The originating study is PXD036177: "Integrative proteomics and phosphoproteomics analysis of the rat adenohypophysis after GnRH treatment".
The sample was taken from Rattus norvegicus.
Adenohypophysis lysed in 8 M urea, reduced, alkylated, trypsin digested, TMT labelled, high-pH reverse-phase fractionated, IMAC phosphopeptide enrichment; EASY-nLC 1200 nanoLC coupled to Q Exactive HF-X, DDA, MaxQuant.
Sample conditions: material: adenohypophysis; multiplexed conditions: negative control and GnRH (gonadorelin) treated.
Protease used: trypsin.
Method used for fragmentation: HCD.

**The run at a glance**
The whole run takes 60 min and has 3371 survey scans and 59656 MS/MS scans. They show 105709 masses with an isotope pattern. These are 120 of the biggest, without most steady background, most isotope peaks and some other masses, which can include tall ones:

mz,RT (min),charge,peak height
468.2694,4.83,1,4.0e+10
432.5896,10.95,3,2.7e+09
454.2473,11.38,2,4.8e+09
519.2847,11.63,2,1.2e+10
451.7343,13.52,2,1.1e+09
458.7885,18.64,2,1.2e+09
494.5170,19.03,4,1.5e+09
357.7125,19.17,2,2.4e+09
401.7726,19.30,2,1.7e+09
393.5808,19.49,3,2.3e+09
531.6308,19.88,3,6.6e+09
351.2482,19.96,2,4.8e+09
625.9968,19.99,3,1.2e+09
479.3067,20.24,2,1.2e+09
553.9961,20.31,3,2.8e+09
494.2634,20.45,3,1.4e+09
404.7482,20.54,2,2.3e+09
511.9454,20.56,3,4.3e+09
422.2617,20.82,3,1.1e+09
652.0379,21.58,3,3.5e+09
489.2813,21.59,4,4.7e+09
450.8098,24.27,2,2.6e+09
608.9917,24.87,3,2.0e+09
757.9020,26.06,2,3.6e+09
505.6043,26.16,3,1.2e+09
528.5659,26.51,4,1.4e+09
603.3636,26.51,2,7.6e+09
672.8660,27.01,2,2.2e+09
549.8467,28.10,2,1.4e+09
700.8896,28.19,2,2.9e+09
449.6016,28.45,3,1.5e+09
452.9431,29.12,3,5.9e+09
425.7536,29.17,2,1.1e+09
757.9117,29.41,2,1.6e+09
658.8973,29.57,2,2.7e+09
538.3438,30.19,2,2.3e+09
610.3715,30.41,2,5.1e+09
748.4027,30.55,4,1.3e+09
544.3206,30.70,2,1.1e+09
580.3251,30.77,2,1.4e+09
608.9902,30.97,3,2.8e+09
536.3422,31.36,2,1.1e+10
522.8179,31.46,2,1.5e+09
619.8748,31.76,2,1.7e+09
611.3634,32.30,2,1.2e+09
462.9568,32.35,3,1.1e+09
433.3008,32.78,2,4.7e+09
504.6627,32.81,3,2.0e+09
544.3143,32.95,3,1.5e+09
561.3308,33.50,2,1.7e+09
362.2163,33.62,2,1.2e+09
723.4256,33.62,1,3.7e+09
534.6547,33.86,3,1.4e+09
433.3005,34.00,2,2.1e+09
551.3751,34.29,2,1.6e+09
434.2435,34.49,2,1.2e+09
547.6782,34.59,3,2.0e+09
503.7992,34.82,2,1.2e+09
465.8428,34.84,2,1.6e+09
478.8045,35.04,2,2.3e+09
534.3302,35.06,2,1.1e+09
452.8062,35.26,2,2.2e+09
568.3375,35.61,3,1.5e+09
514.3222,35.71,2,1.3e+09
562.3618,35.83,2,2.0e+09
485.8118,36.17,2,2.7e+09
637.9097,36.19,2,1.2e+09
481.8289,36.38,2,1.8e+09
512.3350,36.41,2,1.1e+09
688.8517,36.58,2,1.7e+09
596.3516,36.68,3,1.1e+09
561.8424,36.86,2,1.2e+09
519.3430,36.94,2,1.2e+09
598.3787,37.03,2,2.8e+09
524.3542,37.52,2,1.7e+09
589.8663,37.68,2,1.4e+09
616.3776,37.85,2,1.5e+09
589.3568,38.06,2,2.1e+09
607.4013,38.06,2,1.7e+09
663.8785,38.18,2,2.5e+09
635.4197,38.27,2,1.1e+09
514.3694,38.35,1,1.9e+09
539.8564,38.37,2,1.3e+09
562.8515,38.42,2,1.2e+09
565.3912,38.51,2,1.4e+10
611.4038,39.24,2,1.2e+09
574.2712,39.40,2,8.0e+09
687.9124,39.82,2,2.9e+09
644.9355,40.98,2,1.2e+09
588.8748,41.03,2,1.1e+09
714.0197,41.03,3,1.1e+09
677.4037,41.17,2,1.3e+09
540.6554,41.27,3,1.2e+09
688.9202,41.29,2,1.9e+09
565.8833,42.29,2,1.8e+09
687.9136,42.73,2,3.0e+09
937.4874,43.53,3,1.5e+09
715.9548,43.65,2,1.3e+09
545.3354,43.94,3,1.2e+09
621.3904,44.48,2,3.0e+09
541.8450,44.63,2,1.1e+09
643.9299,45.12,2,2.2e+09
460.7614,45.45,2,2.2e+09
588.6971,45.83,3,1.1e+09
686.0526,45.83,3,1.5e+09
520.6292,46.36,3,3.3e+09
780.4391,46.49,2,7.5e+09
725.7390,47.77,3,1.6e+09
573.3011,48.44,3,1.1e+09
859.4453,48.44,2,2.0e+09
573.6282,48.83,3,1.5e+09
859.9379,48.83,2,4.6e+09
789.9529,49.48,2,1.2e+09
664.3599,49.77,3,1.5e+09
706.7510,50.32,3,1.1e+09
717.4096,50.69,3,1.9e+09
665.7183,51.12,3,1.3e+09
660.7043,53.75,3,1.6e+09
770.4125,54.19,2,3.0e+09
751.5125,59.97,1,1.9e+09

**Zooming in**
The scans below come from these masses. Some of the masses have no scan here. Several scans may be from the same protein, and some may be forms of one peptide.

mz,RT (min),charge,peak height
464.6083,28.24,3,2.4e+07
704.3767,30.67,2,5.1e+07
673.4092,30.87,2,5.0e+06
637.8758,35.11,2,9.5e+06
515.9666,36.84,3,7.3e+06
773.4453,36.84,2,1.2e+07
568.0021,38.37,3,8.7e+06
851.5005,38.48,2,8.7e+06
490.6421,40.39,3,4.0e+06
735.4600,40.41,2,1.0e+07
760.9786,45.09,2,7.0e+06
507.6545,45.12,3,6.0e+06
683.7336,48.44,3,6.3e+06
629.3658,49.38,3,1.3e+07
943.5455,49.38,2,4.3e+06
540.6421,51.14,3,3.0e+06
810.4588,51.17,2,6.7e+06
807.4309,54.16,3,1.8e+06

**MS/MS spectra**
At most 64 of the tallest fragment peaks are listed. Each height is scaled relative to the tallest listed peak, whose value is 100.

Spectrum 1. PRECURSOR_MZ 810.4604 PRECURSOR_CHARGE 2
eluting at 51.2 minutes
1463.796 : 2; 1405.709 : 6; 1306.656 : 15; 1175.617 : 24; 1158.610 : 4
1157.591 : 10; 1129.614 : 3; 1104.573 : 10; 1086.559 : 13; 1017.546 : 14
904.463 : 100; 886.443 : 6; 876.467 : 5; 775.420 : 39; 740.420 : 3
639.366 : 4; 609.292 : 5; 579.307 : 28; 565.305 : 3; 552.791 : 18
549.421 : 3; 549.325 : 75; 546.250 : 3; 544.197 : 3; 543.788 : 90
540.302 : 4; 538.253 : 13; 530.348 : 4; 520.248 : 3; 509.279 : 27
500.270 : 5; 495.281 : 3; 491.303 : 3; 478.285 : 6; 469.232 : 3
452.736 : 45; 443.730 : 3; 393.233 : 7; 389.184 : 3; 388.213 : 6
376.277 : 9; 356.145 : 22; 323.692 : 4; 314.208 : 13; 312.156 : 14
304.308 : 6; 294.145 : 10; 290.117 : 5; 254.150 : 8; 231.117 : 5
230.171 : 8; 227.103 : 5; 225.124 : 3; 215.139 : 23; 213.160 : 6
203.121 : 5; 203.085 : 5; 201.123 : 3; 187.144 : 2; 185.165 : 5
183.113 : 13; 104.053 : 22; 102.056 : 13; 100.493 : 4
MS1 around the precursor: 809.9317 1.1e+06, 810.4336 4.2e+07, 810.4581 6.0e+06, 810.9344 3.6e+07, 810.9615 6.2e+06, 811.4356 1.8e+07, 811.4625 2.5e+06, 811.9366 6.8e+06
Top candidate: (+229.16)-YFVTLFEDK(+229.16), probable
From: HSPB1-associated protein 1 (Hspbap1, Q5BKC6)
Marked peaks: 102.056 (imm(E)); 230.171 (tag ion); 376.277 (y1); 393.233 (b1); 491.303 (y2); 540.302 (b2); 639.366 (b3); 740.420 (b4); 1129.614 (b7)

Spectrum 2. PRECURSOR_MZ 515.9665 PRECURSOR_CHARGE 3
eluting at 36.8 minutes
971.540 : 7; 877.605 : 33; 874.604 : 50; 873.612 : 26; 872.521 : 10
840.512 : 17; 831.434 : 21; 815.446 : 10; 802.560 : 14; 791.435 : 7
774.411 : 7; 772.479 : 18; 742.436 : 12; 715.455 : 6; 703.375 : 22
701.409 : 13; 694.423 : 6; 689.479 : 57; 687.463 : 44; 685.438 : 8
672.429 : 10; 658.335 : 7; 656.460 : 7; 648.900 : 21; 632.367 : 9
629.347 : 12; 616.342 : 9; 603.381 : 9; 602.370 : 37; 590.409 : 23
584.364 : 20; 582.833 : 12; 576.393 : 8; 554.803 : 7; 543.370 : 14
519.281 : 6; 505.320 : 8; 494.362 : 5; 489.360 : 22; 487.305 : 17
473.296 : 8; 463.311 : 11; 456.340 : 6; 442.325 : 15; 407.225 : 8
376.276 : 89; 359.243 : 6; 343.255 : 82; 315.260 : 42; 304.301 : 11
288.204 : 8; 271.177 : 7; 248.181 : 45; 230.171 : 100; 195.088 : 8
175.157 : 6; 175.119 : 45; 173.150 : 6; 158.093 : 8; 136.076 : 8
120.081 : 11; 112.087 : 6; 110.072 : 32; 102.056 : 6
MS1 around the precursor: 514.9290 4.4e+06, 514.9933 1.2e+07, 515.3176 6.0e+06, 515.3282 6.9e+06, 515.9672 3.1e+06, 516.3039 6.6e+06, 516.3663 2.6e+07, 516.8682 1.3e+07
Top candidate: (+229.16)-LATSLGASEQALR, secure
From: Lysophospholipid acyltransferase 5 (Lpcat3, Q5FVN0)
Marked peaks: 102.056 (imm(E)); 112.087 (imm(R-NH3)); 158.093 (y1-NH3); 175.119 (y1); 230.171 (tag ion); 271.177 (y2-NH3); 288.204 (y2); 315.260 (a1); 343.255 (b1); 359.243 (y3); 584.364 (b4-H2O); 602.370 (b4); 616.342 (y5); 687.463 (a5); 703.375 (y6); 715.455 (b5); 772.479 (b6); 774.411 (y7); 831.434 (y8)

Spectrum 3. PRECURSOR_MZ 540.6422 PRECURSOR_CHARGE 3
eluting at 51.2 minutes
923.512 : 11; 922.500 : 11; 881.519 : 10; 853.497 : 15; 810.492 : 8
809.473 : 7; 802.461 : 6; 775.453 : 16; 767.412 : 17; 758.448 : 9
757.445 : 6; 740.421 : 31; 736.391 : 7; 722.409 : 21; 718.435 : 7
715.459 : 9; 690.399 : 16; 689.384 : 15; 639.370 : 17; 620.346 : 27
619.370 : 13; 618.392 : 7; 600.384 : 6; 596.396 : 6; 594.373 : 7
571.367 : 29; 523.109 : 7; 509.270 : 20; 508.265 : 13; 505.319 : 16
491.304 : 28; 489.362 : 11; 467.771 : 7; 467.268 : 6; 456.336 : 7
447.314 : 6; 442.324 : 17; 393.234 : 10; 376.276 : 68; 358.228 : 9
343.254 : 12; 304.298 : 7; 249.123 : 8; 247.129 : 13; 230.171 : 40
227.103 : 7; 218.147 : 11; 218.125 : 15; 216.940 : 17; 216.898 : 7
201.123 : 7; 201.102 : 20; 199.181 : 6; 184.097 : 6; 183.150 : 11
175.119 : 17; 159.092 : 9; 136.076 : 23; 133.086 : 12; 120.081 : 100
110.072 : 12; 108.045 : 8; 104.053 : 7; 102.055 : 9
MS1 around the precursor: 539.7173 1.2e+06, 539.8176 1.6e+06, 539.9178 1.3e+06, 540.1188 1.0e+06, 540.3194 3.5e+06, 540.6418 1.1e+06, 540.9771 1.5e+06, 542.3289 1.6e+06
Same neutral mass as scan 1, in a different charge state and at about the same time. Shared peaks include scan 1's b1, b3, b4, y1 and y2.
Top candidate: (+229.16)-YFVTLFEDK(+229.16), secure
From: HSPB1-associated protein 1 (Hspbap1, Q5BKC6)
Marked peaks: 102.055 (imm(E)); 120.081 (imm(F)); 136.076 (imm(Y)); 230.171 (tag ion); 376.276 (y1); 393.234 (b1); 491.304 (y2); 620.346 (y3); 639.370 (b3); 722.409 (b4-H2O); 740.421 (b4); 767.412 (y4); 853.497 (b5)

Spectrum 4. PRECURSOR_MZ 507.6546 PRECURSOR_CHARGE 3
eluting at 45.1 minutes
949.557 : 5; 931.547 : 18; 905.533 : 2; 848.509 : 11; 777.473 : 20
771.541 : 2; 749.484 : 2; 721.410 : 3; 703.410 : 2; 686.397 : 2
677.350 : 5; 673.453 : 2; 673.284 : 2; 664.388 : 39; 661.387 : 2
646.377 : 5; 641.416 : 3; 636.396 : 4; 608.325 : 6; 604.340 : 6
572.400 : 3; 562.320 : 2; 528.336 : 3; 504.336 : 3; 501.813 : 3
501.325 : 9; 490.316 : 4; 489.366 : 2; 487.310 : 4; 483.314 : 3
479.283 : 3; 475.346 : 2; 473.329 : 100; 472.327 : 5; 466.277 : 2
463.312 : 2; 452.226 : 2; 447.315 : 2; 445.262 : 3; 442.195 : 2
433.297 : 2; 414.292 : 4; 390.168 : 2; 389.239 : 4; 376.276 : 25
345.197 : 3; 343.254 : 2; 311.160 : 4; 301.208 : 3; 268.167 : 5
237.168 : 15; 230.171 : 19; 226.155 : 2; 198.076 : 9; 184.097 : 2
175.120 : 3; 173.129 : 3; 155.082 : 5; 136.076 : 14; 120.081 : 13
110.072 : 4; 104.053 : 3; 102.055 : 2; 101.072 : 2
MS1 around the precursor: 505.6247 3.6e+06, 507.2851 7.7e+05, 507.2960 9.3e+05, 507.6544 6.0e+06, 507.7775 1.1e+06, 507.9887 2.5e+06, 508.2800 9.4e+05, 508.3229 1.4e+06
Top candidate: (+229.16)-AISYLATVPK(+229.16), secure
From: Uncharacterized protein LOC362526 (LOC362526, A6KDV9)
Marked peaks: 136.076 (imm(Y)); 230.171 (tag ion); 237.168 (y2 2+); 301.208 (b1); 376.276 (y1); 414.292 (b2); 473.329 (y2); 483.314 (b3-H2O); 501.325 (b3); 501.813 (y7-H2O 2+); 572.400 (y3); 636.396 (a4); 646.377 (b4-H2O); 664.388 (b4); 777.473 (b5); 848.509 (b6); 931.547 (b7-H2O); 949.557 (b7)

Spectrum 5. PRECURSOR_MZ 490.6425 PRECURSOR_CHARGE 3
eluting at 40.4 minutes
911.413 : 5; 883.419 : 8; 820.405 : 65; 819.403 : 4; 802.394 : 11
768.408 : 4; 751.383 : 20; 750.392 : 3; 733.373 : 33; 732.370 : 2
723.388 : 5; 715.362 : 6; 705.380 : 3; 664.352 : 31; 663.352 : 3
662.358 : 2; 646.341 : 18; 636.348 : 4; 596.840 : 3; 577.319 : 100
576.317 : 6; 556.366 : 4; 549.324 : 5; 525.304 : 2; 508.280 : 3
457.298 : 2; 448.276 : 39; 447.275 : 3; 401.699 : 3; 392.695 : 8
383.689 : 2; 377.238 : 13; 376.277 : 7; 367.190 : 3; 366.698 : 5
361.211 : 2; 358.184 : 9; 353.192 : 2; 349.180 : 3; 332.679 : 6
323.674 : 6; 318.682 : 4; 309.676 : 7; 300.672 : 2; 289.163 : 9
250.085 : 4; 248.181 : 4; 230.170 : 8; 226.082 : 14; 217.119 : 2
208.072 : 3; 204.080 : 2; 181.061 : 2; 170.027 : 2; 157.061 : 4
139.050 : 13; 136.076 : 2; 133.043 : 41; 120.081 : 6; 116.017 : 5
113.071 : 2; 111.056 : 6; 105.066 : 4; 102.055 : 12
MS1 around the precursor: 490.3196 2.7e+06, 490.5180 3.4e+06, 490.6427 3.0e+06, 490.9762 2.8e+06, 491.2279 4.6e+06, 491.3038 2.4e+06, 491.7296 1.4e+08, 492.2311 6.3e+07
Top candidate: (+229.16)-INVVNPDLK(+229.16), probable
From: HSPB1-associated protein 1 (Hspbap1, Q5BKC6)
Marked peaks: 230.170 (tag ion); 376.277 (y1); 457.298 (b2); 556.366 (b3)

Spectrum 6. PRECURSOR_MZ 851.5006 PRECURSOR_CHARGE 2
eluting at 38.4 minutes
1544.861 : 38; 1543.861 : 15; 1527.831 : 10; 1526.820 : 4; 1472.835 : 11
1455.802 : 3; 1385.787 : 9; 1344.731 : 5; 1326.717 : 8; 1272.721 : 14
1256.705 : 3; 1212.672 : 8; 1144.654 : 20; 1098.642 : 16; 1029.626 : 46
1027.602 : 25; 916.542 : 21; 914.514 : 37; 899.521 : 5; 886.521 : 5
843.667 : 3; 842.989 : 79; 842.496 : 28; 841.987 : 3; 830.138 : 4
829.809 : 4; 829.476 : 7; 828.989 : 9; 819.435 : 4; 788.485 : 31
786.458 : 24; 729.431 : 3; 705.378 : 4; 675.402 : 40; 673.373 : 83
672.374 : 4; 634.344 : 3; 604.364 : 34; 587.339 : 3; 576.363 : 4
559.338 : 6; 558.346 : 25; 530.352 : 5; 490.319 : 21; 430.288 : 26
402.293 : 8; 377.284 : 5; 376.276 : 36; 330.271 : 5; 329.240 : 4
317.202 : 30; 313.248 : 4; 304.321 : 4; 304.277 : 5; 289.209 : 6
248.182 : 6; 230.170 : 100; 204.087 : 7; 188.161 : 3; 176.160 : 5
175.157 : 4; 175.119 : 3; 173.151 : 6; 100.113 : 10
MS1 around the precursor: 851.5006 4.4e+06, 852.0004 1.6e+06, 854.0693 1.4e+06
Top candidate: (+229.16)-SLQDLQLANNK(+229.16), secure
From: Lumican (Lum, P51886)
Marked peaks: 230.170 (tag ion); 289.209 (a1); 317.202 (b1); 376.276 (y1); 402.293 (a2); 430.288 (b2); 490.319 (y2); 530.352 (a3); 558.346 (b3); 587.339 (y3-NH3); 604.364 (y3); 673.373 (b4); 675.402 (y4); 786.458 (b5); 788.485 (y5); 842.496 (parent-H2O 2+); 842.989 (parent-NH3 2+); 886.521 (a6); 899.521 (y6-NH3); 914.514 (b6); 916.542 (y6); 1027.602 (b7); 1029.626 (y7); 1098.642 (b8); 1144.654 (y8); 1212.672 (b9); 1272.721 (y9); 1326.717 (b10); 1385.787 (y10)

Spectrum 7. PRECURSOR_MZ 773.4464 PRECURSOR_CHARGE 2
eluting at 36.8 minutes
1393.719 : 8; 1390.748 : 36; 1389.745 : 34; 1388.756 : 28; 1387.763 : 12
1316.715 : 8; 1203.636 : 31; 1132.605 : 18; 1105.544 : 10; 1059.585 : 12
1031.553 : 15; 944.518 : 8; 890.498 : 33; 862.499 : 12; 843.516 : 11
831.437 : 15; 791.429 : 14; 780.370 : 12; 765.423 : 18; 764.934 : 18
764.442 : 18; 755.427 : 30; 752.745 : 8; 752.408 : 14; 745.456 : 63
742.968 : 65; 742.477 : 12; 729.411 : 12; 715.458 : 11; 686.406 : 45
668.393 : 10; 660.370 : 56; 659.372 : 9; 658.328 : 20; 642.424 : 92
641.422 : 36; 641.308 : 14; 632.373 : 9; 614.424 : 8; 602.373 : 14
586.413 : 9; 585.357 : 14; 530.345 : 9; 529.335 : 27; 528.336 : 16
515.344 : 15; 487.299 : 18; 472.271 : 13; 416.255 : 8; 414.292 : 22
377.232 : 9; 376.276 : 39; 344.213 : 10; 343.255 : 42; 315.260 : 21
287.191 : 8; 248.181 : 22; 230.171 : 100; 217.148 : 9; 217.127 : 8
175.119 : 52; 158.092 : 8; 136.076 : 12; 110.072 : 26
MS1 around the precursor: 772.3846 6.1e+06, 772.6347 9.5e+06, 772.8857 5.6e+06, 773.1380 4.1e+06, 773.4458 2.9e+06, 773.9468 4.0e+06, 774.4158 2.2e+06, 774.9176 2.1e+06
The same neutral mass as scan 2, in a different charge state and at about the same time. Recurring here: that scan's b1, b4, b5, y1 and y8.
Top candidate: (+229.16)-LATSLGASEQALR, secure
From: Lysophospholipid acyltransferase 5 (Lpcat3, Q5FVN0)
Marked peaks: 158.092 (y1-NH3); 175.119 (y1); 230.171 (tag ion); 315.260 (a1); 343.255 (b1); 414.292 (b2); 487.299 (y4); 515.344 (b3); 602.373 (b4); 715.458 (b5); 764.442 (parent-H2O 2+); 764.934 (parent-NH3 2+); 831.437 (y8); 843.516 (b7); 944.518 (y9); 1031.553 (y10); 1059.585 (b9); 1132.605 (y11); 1203.636 (y12)

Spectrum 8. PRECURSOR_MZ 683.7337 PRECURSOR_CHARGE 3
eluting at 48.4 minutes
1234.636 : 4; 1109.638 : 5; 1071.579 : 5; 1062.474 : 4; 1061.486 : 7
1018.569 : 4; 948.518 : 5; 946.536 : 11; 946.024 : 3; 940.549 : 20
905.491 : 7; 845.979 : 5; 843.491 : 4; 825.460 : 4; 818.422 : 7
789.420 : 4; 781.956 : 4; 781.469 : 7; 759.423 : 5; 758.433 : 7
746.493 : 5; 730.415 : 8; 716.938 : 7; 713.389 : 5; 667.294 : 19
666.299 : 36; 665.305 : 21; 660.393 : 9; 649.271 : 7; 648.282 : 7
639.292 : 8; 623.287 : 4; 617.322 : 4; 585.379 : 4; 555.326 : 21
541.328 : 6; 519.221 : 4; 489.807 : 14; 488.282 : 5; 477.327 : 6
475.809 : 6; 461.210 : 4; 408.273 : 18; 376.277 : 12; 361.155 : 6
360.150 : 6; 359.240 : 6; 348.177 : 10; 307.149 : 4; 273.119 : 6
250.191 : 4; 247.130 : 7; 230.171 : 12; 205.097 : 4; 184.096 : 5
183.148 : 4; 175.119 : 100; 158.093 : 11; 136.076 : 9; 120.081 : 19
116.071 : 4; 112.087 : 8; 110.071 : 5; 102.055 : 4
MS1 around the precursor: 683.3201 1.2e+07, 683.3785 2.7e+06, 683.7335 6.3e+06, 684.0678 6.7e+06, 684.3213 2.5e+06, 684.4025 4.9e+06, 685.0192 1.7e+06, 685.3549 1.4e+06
Top candidate: (+229.16)-K(+229.16)VEYMPLLEEALR, secure
From: Acyl-CoA synthetase short-chain family member 3, mitochondrial (Acss3, A0A0G2K047)
Marked peaks: 102.055 (imm(E)); 112.087 (imm(R-NH3)); 136.076 (imm(Y)); 158.093 (y1-NH3); 175.119 (y1); 230.171 (tag ion); 359.240 (y3); 408.273 (b3 2+); 488.282 (y4); 489.807 (b4 2+); 555.326 (b5 2+); 617.322 (y5); 660.393 (b7 2+); 713.389 (y6-NH3); 716.938 (b8 2+); 730.415 (y6); 781.469 (b9 2+); 843.491 (y7); 845.979 (b10 2+); 940.549 (y8); 1071.579 (y9); 1109.638 (b5); 1234.636 (y10)

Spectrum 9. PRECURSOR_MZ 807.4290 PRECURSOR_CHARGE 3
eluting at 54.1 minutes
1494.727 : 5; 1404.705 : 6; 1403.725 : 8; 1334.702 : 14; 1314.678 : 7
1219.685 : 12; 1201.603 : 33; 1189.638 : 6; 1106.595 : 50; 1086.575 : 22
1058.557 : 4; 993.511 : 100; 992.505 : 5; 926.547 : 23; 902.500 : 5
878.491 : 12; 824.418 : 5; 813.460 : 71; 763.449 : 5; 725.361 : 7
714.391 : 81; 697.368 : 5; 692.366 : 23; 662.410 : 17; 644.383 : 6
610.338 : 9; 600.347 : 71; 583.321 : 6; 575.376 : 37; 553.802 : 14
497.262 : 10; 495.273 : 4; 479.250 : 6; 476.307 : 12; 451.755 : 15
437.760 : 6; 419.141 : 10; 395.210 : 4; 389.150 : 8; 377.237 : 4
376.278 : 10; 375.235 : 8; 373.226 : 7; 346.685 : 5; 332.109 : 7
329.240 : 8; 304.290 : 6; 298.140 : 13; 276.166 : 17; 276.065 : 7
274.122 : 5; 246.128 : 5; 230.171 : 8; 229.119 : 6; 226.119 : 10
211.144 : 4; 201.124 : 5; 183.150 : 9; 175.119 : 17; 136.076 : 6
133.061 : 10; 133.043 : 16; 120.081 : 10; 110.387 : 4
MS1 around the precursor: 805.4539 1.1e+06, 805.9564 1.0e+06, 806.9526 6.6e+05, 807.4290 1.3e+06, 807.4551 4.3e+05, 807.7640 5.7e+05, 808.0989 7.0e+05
Top candidate: (+229.16)-VFVSTDDLLDC(+57.02)LVNPQVTR, secure
From: HSPB1-associated protein 1 (Hspbap1, Q5BKC6)
Marked peaks: 120.081 (imm(F)); 133.043 (imm(C(cam))); 175.119 (y1); 201.124 (internal VT); 226.119 (internal PQ); 229.119 (internal DL); 230.171 (tag ion); 246.128 (internal C(+57.02)L-CO); 274.122 (internal C(+57.02)L); 276.065 (internal DC(+57.02)); 276.166 (y2); 329.240 (b1); 332.109 (internal TDD); 375.235 (y3); 389.150 (internal LDC(+57.02)); 419.141 (internal STDD); 476.307 (b2); 575.376 (b3); 583.321 (y5-NH3); 600.347 (y5); 662.410 (b4); 697.368 (y6-NH3); 714.391 (y6); 763.449 (b5); 813.460 (y7); 878.491 (b6); 926.547 (y8); 993.511 (b7); 1086.575 (y9); 1106.595 (b8); 1201.603 (y10); 1219.685 (b9); 1314.678 (y11); 1334.702 (b10); 1494.727 (b11)

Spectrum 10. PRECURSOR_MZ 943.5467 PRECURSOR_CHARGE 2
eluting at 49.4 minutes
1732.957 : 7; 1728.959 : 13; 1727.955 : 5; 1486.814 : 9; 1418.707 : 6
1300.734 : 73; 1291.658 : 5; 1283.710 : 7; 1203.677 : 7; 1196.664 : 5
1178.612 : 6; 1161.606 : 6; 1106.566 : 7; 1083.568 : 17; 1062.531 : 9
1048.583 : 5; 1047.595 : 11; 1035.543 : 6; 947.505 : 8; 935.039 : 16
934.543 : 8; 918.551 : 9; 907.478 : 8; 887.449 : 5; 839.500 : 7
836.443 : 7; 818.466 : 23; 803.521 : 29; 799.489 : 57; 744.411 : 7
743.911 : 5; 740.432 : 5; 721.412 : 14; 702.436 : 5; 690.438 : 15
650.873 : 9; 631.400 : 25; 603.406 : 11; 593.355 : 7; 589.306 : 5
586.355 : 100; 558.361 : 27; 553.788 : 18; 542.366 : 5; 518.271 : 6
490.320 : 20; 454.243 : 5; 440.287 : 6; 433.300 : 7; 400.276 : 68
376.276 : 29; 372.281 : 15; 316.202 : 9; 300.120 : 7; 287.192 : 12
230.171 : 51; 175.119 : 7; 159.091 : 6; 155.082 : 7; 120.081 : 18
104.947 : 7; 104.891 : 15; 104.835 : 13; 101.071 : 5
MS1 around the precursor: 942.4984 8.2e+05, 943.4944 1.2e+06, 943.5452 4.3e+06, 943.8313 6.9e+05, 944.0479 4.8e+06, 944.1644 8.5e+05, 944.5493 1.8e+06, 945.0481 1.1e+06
Top candidate: (+229.16)-GLWPGVEDLSLNK(+229.16), secure
From: Lysophospholipid acyltransferase 5 (Lpcat3, Q5FVN0)
Marked peaks: 155.082 (internal PG); 159.091 (imm(W)); 230.171 (tag ion); 287.192 (b1); 372.281 (a2); 376.276 (y1); 400.276 (b2); 454.243 (internal LWPG); 490.320 (y2); 558.361 (a3); 586.355 (b3); 603.406 (y3); 650.873 (y10 2+); 690.438 (y4); 740.432 (b5); 743.911 (y11 2+); 744.411 (y11 2+ isotope); 803.521 (y5); 839.500 (b6); 918.551 (y6); 934.543 (parent-H2O 2+); 935.039 (parent-NH3 2+); 1047.595 (y7); 1083.568 (b8); 1196.664 (b9); 1203.677 (y9); 1283.710 (y10-NH3); 1300.734 (y10); 1486.814 (y11)

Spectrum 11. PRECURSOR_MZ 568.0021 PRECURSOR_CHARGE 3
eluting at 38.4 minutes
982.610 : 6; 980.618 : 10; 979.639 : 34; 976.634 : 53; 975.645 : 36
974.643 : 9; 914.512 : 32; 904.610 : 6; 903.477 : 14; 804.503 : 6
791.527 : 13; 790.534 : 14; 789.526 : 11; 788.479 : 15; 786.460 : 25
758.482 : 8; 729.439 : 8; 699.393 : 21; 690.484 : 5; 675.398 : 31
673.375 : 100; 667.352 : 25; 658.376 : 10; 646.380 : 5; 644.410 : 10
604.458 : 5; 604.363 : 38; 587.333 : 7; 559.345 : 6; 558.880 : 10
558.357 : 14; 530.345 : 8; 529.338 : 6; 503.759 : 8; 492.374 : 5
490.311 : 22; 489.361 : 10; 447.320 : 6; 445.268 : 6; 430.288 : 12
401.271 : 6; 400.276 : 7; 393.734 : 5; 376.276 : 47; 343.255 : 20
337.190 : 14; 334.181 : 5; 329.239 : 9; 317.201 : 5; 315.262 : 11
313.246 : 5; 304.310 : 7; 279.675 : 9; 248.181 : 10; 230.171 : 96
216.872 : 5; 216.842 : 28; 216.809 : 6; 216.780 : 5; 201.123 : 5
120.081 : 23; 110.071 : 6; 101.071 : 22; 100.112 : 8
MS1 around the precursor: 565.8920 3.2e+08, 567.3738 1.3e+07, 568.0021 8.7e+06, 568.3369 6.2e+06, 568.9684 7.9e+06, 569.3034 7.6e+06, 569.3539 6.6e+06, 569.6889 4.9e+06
The same neutral mass as scan 6, in a different charge state and at about the same time. Recurring here: that scan's b4, b5, b6, y1, y2, y3, y4 and y5.
Top candidate: (+229.16)-SLQDLQLANNK(+229.16), secure
From: Lumican (Lum, P51886)
Marked peaks: 101.071 (imm(Q)); 230.171 (tag ion); 317.201 (b1); 376.276 (y1); 430.288 (b2); 490.311 (y2); 530.345 (a3); 587.333 (y3-NH3); 604.363 (y3); 658.376 (y4-NH3); 673.375 (b4); 675.398 (y4); 786.460 (b5); 788.479 (y5); 914.512 (b6)

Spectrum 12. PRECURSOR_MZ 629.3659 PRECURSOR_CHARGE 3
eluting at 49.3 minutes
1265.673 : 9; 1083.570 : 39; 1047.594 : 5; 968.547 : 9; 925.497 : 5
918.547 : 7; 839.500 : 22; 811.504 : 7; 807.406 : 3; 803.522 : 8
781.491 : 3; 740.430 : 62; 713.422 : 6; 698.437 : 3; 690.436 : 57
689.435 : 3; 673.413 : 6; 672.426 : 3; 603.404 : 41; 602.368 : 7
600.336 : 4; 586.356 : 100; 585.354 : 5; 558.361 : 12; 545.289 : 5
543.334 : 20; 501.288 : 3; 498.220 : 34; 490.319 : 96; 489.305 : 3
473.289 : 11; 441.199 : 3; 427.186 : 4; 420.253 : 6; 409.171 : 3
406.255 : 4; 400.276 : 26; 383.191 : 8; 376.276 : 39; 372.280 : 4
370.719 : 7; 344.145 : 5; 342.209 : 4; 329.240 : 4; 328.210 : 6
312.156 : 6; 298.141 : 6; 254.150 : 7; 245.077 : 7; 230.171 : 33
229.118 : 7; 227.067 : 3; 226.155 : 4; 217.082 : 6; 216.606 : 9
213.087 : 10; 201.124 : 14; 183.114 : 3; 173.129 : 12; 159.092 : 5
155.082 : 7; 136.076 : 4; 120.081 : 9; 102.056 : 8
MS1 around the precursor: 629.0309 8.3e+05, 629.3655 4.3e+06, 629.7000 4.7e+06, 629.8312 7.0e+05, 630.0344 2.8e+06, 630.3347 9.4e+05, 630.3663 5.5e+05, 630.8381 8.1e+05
Same neutral mass as scan 10, at another charge and at about the same time. Recurring here: scan 10's b8, y1, y2, y3, y4, y5, y6 and y7.
Top candidate: (+229.16)-GLWPGVEDLSLNK(+229.16), secure
From: Lysophospholipid acyltransferase 5 (Lpcat3, Q5FVN0)
Marked peaks: 102.056 (imm(E)); 155.082 (internal PG); 159.092 (imm(W)); 173.129 (internal LS-CO); 183.114 (internal LS-H2O); 201.124 (internal LS); 217.082 (internal ED-CO); 227.067 (internal ED-H2O); 229.118 (internal VE); 230.171 (tag ion); 245.077 (internal ED); 254.150 (internal PGV); 344.145 (internal VED); 372.280 (a2); 376.276 (y1); 383.191 (internal PGVE); 400.276 (b2); 473.289 (y2-NH3); 490.319 (y2); 498.220 (internal PGVED); 558.361 (a3); 586.356 (b3); 603.404 (y3); 672.426 (y4-H2O); 673.413 (y4-NH3); 690.436 (y4); 740.430 (b5); 803.522 (y5); 811.504 (a6); 839.500 (b6); 918.547 (y6); 968.547 (b7); 1047.594 (y7); 1083.570 (b8); 1265.673 (b10-H2O)

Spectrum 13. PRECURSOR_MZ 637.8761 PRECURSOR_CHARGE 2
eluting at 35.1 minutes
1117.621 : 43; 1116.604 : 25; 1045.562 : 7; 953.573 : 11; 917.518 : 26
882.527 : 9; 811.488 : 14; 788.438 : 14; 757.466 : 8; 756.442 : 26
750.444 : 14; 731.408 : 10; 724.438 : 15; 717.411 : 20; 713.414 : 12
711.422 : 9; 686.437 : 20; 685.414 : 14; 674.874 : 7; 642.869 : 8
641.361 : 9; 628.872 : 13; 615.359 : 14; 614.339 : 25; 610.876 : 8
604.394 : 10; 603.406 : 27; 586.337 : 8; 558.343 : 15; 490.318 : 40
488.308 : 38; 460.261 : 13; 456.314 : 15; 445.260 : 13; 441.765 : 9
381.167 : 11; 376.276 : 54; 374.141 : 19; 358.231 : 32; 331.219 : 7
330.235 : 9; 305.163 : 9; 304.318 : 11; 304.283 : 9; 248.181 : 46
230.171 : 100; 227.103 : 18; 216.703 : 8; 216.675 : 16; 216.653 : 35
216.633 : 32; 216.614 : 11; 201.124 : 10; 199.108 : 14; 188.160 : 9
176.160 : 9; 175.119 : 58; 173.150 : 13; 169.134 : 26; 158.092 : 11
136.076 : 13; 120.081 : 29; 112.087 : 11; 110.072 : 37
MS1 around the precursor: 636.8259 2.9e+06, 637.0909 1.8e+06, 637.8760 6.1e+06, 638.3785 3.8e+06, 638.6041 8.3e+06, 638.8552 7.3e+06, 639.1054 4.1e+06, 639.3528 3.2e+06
Top candidate: (+229.16)-QSIGPVAAFR, secure
From: Acyl-CoA synthetase short-chain family member 3, mitochondrial (Acss3, A0A0G2K047)
Marked peaks: 112.087 (imm(R-NH3)); 120.081 (imm(F)); 158.092 (y1-NH3); 175.119 (y1); 230.171 (tag ion); 305.163 (y2-NH3); 330.235 (a1); 358.231 (b1); 445.260 (b2); 558.343 (b3); 615.359 (b4); 628.872 (parent-H2O 2+); 717.411 (y7); 811.488 (b6); 882.527 (b7); 917.518 (y9); 953.573 (b8)

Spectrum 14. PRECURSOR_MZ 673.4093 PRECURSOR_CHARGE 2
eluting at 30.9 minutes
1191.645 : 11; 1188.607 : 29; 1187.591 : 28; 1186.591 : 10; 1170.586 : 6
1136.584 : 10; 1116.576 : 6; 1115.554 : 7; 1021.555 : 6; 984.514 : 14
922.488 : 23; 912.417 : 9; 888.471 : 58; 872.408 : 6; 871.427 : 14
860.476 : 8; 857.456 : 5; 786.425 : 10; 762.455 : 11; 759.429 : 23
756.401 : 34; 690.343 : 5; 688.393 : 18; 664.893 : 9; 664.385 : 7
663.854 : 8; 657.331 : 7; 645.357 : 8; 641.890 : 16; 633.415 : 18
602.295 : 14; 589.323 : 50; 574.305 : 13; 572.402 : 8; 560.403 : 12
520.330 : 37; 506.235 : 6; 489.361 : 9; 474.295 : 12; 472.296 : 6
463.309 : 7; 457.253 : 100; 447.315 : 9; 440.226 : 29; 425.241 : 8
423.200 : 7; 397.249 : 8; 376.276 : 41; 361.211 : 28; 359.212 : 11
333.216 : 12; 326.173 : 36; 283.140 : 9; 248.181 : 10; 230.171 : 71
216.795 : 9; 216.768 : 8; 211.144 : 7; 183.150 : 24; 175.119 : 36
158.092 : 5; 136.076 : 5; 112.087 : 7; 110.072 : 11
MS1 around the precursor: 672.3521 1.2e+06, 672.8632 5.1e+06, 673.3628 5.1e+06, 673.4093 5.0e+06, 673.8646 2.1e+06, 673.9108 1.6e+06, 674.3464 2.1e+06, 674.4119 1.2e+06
Top candidate: (+229.16)-EIAQDALK(+229.16), probable
From: Transcription initiation factor TFIID subunit 6 (Taf6, Q63801)
Marked peaks: 230.171 (tag ion); 359.212 (b1); 376.276 (y1); 472.296 (b2); 489.361 (y2); 560.403 (y3); 664.893 (parent-NH3 2+); 786.425 (b5); 857.456 (b6)
Another precursor seems to contribute: (+229.16)-MIDVAEPGQR (2+, m/z 672.86): 175.119 (y1); 457.253 (y4); 474.295 (b2); 589.323 (b3); 657.331 (y6); 688.393 (b4); 756.401 (y7); 759.429 (b5); 871.427 (y8); 888.471 (b6); 984.514 (y9)

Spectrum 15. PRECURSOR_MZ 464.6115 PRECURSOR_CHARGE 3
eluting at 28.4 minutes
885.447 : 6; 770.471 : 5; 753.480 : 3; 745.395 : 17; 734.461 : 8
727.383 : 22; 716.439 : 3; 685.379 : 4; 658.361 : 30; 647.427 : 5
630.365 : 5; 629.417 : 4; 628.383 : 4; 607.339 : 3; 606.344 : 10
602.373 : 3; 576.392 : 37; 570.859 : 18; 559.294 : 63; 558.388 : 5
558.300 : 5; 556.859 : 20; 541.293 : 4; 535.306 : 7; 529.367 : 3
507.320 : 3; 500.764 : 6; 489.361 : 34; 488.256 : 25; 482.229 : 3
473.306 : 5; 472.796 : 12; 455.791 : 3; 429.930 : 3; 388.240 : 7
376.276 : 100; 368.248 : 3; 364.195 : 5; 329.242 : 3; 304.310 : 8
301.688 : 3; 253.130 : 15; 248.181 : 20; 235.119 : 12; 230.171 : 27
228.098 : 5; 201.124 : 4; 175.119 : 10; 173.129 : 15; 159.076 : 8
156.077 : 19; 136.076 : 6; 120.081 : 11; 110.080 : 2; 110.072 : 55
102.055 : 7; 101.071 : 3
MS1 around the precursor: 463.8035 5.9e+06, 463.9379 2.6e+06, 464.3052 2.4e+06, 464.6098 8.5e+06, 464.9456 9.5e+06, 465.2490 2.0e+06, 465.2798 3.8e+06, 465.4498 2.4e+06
Top candidate: (+229.16)-EEAVSASLK(+229.16), secure
From: Lumican (Lum, P51886)
Marked peaks: 102.055 (imm(E)); 159.076 (internal SA); 173.129 (internal SL-CO); 201.124 (internal SL); 230.171 (tag ion); 376.276 (y1); 488.256 (b2); 489.361 (y2); 559.294 (b3); 576.392 (y3); 629.417 (y4-H2O); 630.365 (a4); 647.427 (y4); 658.361 (b4); 727.383 (b5-H2O); 734.461 (y5); 745.395 (b5); 885.447 (b7-H2O)

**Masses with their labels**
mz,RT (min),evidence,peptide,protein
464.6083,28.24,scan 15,(+229.16)-EEAVSASLK(+229.16),Lum
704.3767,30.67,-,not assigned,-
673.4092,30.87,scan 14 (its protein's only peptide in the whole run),(+229.16)-EIAQDALK(+229.16),Taf6 (rests on one peptide)
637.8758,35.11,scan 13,(+229.16)-QSIGPVAAFR,Acss3
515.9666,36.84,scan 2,(+229.16)-LATSLGASEQALR,Lpcat3
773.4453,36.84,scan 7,(+229.16)-LATSLGASEQALR,Lpcat3
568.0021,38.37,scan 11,(+229.16)-SLQDLQLANNK(+229.16),Lum
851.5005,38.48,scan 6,(+229.16)-SLQDLQLANNK(+229.16),Lum
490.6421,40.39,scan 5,(+229.16)-INVVNPDLK(+229.16),Hspbap1
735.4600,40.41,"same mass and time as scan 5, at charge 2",(+229.16)-INVVNPDLK(+229.16),Hspbap1
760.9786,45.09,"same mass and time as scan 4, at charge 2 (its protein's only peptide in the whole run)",(+229.16)-AISYLATVPK(+229.16),Uncharacterized protein LOC362526 (A6KDV9) (rests on one peptide)
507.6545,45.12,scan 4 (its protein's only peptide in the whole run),(+229.16)-AISYLATVPK(+229.16),Uncharacterized protein LOC362526 (A6KDV9) (rests on one peptide)
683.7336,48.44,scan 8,(+229.16)-K(+229.16)VEYMPLLEEALR,Acss3
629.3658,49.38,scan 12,(+229.16)-GLWPGVEDLSLNK(+229.16),Lpcat3
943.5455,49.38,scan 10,(+229.16)-GLWPGVEDLSLNK(+229.16),Lpcat3
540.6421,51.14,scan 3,(+229.16)-YFVTLFEDK(+229.16),Hspbap1
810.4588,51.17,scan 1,(+229.16)-YFVTLFEDK(+229.16),Hspbap1
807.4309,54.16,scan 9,(+229.16)-VFVSTDDLLDC(+57.02)LVNPQVTR,Hspbap1

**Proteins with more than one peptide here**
- Scans 1, 3, 5 and 9: 3 peptides of HSPB1-associated protein 1 (Hspbap1, Q5BKC6). These scans cover residues 131-139, 220-228 and 449-467 of its 479 residues.
- Scans 2, 7, 10 and 12: 2 peptides of Lysophospholipid acyltransferase 5 (Lpcat3, Q5FVN0). These scans cover residues 18-43 of its 487 residues.
- Scans 6, 11 and 15: 2 peptides of Lumican (Lum, P51886). These scans cover residues 138-148 and 173-181 of its 338 residues.
- Scans 8 and 13: 2 peptides of Acyl-CoA synthetase short-chain family member 3, mitochondrial (Acss3, A0A0G2K047). These scans cover residues 227-239 and 621-630 of its 683 residues.